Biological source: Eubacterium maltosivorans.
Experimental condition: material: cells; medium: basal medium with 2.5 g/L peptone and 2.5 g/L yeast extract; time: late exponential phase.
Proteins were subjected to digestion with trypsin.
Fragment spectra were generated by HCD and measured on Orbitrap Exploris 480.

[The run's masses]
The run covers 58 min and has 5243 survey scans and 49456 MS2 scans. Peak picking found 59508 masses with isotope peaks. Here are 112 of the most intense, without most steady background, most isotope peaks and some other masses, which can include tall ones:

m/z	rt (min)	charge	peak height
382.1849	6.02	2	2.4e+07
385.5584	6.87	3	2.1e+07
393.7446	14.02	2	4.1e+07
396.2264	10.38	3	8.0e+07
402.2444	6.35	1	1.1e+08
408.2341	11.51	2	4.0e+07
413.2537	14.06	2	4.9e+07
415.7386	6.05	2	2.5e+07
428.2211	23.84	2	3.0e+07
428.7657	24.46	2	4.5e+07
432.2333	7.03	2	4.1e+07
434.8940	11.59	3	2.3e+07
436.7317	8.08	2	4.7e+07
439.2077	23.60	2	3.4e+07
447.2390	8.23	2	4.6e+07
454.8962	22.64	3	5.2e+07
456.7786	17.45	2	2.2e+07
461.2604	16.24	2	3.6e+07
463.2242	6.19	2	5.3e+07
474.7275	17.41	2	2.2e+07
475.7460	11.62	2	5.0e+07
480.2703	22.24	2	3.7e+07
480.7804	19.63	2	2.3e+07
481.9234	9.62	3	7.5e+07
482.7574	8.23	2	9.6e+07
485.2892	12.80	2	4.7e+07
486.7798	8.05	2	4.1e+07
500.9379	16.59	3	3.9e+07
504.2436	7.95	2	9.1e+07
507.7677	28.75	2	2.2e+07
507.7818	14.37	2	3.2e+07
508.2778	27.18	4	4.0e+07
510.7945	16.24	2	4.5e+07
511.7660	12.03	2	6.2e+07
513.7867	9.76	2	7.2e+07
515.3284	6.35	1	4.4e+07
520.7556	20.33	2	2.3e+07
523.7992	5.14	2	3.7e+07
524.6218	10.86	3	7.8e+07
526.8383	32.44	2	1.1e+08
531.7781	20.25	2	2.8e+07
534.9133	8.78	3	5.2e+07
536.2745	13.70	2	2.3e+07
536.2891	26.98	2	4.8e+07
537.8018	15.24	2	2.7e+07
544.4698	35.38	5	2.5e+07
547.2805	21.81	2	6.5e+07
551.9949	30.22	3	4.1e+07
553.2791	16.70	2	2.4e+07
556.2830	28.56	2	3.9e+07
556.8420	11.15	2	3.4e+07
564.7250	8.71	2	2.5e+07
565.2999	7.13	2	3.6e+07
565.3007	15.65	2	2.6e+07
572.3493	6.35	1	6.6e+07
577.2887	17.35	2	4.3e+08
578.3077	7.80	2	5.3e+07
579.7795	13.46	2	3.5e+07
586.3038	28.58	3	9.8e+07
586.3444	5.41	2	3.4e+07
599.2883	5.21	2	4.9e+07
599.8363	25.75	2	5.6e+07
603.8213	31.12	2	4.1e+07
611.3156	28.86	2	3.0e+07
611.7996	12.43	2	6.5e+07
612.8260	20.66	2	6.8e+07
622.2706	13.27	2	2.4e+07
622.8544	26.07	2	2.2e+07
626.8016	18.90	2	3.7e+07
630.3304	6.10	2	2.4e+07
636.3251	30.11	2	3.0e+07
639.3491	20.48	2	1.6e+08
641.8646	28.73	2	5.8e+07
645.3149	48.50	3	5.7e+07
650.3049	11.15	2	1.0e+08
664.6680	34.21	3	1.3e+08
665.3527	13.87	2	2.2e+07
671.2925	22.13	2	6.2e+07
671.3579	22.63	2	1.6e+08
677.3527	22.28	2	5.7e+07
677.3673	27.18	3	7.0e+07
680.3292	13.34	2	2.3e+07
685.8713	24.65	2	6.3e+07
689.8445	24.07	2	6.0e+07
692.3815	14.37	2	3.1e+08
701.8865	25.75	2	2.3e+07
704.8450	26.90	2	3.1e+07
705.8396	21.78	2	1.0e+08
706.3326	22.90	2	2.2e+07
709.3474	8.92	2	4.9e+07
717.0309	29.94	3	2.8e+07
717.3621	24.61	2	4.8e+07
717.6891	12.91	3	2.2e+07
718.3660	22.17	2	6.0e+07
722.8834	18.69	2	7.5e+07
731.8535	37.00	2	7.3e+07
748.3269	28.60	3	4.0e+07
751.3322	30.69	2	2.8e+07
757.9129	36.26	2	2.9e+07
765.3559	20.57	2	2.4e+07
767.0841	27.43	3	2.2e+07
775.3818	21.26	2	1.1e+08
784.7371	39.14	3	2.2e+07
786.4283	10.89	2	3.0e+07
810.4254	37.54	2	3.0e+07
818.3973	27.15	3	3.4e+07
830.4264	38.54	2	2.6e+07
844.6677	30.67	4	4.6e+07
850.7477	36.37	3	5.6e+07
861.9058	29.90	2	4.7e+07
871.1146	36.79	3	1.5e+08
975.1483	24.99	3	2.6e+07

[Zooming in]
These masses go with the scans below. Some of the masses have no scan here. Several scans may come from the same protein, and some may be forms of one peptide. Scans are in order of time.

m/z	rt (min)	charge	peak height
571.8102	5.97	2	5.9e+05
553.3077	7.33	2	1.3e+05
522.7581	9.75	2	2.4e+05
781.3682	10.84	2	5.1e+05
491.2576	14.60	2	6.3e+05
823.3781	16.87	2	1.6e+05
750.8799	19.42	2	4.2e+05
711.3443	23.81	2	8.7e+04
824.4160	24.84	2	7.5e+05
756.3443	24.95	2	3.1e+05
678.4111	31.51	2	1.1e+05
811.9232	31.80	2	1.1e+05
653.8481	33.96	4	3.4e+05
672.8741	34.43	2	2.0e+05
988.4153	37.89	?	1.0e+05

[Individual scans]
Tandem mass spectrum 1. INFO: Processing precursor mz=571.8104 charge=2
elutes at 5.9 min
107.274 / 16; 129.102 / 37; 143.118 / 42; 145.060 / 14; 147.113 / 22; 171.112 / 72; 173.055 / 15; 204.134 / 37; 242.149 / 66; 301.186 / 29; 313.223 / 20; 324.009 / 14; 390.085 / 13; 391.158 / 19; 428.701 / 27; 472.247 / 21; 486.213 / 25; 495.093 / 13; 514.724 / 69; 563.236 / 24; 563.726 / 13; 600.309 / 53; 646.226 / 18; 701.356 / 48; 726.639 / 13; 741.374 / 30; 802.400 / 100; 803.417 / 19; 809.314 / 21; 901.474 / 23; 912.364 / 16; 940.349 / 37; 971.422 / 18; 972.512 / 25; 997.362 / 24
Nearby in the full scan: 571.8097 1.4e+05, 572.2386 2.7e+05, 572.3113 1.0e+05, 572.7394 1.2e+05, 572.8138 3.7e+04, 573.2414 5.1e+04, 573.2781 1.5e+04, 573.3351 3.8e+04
Fragment annotation: 129.10 y1-H2O, 143.12 a2, 147.11 y1, 171.11 b2, 204.13 y2, 242.15 b3, 301.19 y3, 472.25 y5, 600.31 y7, 701.36 y8, 802.40 y9, 901.47 y10, 972.51 y11
Best candidate: VAAVTTGAGNPGK
Reliability: 0.99

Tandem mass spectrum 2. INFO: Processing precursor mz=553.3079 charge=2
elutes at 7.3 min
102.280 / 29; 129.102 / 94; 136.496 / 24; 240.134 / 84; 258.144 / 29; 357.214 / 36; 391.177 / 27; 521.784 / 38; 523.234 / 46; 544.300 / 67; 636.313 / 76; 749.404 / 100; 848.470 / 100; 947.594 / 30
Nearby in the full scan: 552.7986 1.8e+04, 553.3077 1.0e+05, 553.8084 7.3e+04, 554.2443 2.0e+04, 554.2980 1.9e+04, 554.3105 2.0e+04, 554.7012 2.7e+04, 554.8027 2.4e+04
Fragment annotation: 129.10 y1-H2O, 240.13 b2-H2O, 258.14 b2, 357.21 b3, 523.23 y5, 544.30 parent-H2O^2, 636.31 y6, 749.40 y7, 848.47 y8
Best candidate: EKVLLSDSSK
Reliability: 0.90

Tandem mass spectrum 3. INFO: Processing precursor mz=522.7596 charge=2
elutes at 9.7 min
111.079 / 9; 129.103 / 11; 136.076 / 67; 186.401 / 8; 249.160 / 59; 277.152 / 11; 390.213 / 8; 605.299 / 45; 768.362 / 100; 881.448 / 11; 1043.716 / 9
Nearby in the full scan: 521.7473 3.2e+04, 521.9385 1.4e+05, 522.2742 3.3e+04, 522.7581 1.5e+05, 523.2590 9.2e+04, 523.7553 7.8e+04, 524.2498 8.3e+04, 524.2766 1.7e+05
Fragment annotation: 136.08 immonium Y, 249.16 a2, 277.15 b2, 390.21 y3, 605.30 y5, 768.36 y6, 881.45 y7
Best candidate: YLYSQTNR
Reliability: 0.99

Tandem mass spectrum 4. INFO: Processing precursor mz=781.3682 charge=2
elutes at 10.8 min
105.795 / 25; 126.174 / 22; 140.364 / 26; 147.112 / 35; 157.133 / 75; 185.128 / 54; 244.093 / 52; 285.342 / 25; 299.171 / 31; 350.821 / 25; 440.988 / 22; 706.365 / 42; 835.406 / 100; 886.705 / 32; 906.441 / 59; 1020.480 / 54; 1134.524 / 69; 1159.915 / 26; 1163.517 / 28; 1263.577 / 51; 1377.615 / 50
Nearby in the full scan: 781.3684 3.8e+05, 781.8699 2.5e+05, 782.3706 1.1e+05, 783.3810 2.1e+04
Fragment annotation: 147.11 y1, 157.13 a2, 185.13 b2, 244.09 int. NE, 299.17 b3, 706.37 y6, 835.41 y7, 906.44 y8, 1020.48 y9, 1134.52 y10, 1263.58 y11, 1377.62 y12
Best candidate: ALNENNAEESTEIK
Reliability: 0.99

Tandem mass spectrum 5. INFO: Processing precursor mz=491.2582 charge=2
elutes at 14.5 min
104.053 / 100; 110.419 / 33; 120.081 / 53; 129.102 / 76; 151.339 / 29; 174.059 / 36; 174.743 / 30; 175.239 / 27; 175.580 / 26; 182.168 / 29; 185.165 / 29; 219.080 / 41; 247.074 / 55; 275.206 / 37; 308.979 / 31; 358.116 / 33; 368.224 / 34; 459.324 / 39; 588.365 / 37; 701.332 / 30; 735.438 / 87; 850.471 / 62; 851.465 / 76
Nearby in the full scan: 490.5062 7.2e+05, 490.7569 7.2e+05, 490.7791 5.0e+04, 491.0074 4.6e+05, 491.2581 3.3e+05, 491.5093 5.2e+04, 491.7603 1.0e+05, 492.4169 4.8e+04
Fragment annotation: 104.05 immonium M, 120.08 immonium F, 129.10 y1-H2O, 219.08 a2, 247.07 b2, 275.21 y2, 368.22 y6^2, 459.32 y4, 588.37 y5, 735.44 y6, 850.47 y7
Best candidate: MDFEAIKK
Reliability: 0.99

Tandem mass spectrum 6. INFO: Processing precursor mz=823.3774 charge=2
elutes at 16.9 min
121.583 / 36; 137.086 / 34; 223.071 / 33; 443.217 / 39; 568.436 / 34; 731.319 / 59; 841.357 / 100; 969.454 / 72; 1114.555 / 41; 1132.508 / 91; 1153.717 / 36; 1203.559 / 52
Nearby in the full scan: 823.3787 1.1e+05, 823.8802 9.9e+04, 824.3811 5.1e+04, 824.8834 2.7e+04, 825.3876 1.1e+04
Fragment annotation: 443.22 b4, 731.32 y12^2, 841.36 y7, 969.45 y8, 1132.51 y9, 1203.56 y10
Best candidate: ALEEAYKGMYGEER
Reliability: 0.90

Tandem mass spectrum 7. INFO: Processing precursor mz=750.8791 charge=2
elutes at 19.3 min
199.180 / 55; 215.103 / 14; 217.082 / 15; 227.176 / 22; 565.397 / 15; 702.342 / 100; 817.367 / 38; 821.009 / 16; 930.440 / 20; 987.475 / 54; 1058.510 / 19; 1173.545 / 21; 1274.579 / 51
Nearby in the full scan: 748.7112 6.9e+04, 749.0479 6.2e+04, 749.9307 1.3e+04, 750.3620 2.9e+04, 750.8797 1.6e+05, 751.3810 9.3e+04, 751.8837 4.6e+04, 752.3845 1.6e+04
Fragment annotation: 199.18 a2, 217.08 int. TD, 227.18 b2, 702.34 y6, 817.37 y7, 987.48 y9, 1058.51 y10, 1173.55 y11, 1274.58 y12
Best candidate: IITDAGLDPETEAR
Reliability: 0.99

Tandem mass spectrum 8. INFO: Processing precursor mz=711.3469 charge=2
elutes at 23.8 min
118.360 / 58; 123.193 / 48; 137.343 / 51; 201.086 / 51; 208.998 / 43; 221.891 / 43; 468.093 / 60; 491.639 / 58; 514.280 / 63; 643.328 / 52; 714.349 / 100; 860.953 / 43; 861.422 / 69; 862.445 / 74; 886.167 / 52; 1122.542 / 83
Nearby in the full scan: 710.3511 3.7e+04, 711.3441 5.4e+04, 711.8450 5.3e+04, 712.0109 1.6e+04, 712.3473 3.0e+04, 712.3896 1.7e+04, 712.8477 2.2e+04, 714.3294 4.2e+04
Fragment annotation: 201.09 b2, 514.28 y4, 643.33 y5, 714.35 y6, 861.42 y7, 1122.54 y10
Best candidate: AEVGGFFAEPQNR
Reliability: 0.99

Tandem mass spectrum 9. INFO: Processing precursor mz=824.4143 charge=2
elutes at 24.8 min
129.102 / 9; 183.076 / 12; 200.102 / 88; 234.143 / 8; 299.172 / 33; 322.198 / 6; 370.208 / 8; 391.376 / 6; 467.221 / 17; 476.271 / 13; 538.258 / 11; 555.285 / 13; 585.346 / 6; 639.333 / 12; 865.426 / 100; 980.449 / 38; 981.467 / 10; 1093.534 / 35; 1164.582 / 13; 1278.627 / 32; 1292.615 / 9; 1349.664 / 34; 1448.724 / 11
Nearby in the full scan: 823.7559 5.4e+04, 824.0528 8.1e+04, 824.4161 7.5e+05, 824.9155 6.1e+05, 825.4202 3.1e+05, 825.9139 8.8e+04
Fragment annotation: 129.10 y1-H2O, 183.08 b2-NH3, 200.10 b2, 234.14 y2, 299.17 b3, 370.21 b4, 467.22 b5-NH3, 476.27 y4, 538.26 b6-NH3, 555.29 b6, 639.33 y5, 865.43 y7, 980.45 y8, 1093.53 y9, 1164.58 y10, 1278.63 y11, 1349.66 y12, 1448.72 y13
Best candidate: AQVANALDPEYLESK
Reliability: 0.99

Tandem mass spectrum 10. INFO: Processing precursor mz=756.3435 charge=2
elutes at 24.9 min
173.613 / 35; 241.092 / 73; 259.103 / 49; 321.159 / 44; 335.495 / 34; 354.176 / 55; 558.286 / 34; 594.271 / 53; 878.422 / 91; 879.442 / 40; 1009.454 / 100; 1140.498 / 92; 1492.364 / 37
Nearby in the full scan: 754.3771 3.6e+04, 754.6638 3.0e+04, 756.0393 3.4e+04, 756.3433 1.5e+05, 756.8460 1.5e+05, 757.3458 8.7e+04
Fragment annotation: 241.09 b3-H2O, 259.10 b3, 321.16 y2, 354.18 b4-H2O, 594.27 y5, 878.42 y8, 1009.45 y9, 1140.50 y10
Best candidate: NGSLMMGQVAAMC[Propionamide]K
Reliability: 0.40

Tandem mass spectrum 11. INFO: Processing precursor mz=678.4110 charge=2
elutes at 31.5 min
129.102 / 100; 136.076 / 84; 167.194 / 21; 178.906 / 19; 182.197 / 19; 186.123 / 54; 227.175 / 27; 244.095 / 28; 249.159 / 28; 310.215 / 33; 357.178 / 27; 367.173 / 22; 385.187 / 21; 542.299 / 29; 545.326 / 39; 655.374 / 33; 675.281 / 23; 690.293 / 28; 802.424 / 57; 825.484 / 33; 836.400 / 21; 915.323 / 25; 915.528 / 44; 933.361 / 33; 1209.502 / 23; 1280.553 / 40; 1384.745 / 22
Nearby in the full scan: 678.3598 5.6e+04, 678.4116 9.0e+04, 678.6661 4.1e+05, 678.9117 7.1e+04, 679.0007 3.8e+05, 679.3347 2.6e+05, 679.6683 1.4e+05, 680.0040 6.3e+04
Fragment annotation: 129.10 y1-H2O, 227.18 b2, 310.22 b3-H2O, 545.33 y5, 802.42 y8, 915.53 y9
Best candidate: ILTILGEAPTLSK
Reliability: 0.90
Likely co-fragmented peptide: IGKNEIVAYIEEHM[Oxidation]KDE, 3+, precursor 678.67. Ions: 655.37 b6, 675.28 y5, 825.48 b8, 933.36 y7, 1209.50 y9, 1280.55 y10

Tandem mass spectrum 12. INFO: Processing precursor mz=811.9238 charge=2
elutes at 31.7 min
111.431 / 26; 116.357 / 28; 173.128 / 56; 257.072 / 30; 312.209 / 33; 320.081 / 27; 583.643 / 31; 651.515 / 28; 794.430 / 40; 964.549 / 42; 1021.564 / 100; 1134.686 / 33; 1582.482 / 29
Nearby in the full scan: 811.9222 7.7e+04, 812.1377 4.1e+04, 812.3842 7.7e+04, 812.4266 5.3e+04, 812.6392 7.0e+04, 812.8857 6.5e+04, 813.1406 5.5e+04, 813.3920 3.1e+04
Fragment annotation: 794.43 y8, 964.55 y10, 1021.56 y11
Best candidate: GTSDQLGGIVSAVYGAK
Reliability: 0.60

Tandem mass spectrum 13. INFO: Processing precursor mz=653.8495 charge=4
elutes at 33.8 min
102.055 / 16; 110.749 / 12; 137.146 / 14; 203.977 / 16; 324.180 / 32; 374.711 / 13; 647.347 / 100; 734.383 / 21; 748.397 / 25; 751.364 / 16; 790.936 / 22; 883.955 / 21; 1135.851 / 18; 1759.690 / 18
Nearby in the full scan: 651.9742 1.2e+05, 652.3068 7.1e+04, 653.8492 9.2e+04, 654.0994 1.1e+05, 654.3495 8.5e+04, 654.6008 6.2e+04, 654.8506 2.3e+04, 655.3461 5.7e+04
Fragment annotation: 102.06 immonium E, 324.18 y5^2, 647.35 y5, 748.40 y6
Best candidate: KGHITEEMEKVALIEGVTPEFVR
Reliability: 0.60

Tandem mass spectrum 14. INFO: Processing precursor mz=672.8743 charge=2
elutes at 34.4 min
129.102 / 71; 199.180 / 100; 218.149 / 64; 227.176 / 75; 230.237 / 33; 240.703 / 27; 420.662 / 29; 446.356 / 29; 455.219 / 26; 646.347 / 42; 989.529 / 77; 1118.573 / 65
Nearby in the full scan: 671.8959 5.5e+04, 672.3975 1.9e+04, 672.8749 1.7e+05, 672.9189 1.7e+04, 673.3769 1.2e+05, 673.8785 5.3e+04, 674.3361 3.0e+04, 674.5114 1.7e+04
Fragment annotation: 199.18 a2, 218.15 y2, 227.18 b2, 989.53 y8, 1118.57 y9
Best candidate: LLETEIEWIKA
Reliability: 0.90

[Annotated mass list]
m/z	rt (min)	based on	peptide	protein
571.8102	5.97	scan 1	VAAVTTGAGNPGK	Probable nitronate monooxygenase (A0A4V1GLJ5)
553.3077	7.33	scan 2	EKVLLSDSSK	DeoR/GlpR transcriptional regulator (A0A4P9C5L2)
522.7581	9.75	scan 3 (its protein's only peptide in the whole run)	YLYSQTNR	rnj (rests on one peptide)
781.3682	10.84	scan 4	ALNENNAEESTEIK	YgeY family selenium metabolism-linked hydrolase (A0A2A5TGH4)
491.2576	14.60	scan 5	MDFEAIKK	YgeY family selenium metabolism-linked hydrolase (A0A2A5TGH4)
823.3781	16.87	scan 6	ALEEAYKGMYGEER	YgeY family selenium metabolism-linked hydrolase (A0A2A5TGH4)
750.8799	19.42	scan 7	IITDAGLDPETEAR	DeoR/GlpR transcriptional regulator (A0A4P9C5L2)
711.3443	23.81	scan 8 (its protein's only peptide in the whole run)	AEVGGFFAEPQNR	DUF2207 domain-containing protein (A0A4P9CBG6) (rests on one peptide)
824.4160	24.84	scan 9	AQVANALDPEYLESK	Phosphomethylpyrimidine synthase (A0A4V1GM33)
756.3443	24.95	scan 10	NGSLMMGQVAAMC[Propionamide]K (only a guess)	Probable nitronate monooxygenase (A0A4V1GLJ5), if the peptide is right
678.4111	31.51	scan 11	ILTILGEAPTLSK	Alpha-glycosidase (A0A4P9CA90)
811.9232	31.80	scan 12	GTSDQLGGIVSAVYGAK (uncertain)	YgeY family selenium metabolism-linked hydrolase (A0A2A5TGH4), if the peptide is right
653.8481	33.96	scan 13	KGHITEEMEKVALIEGVTPEFVR (uncertain)	Phosphomethylpyrimidine synthase (A0A4V1GM33), if the peptide is right
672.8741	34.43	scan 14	LLETEIEWIKA	DeoR/GlpR transcriptional regulator (A0A4P9C5L2)
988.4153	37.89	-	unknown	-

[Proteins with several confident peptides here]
- Scans 2, 7 and 14: 3 peptides of DeoR/GlpR transcriptional regulator (CPZ25_000940, A0A4P9C5L2). These scans cover residues 222-231 and 249-273 of its 273 residues.
- Scans 4, 5 and 6: 3 peptides of YgeY family selenium metabolism-linked hydrolase (CPZ25_004560, A0A2A5TGH4). These scans cover residues 3-10, 222-235 and 350-363 of its 438 residues. Scan 12 may belong here too.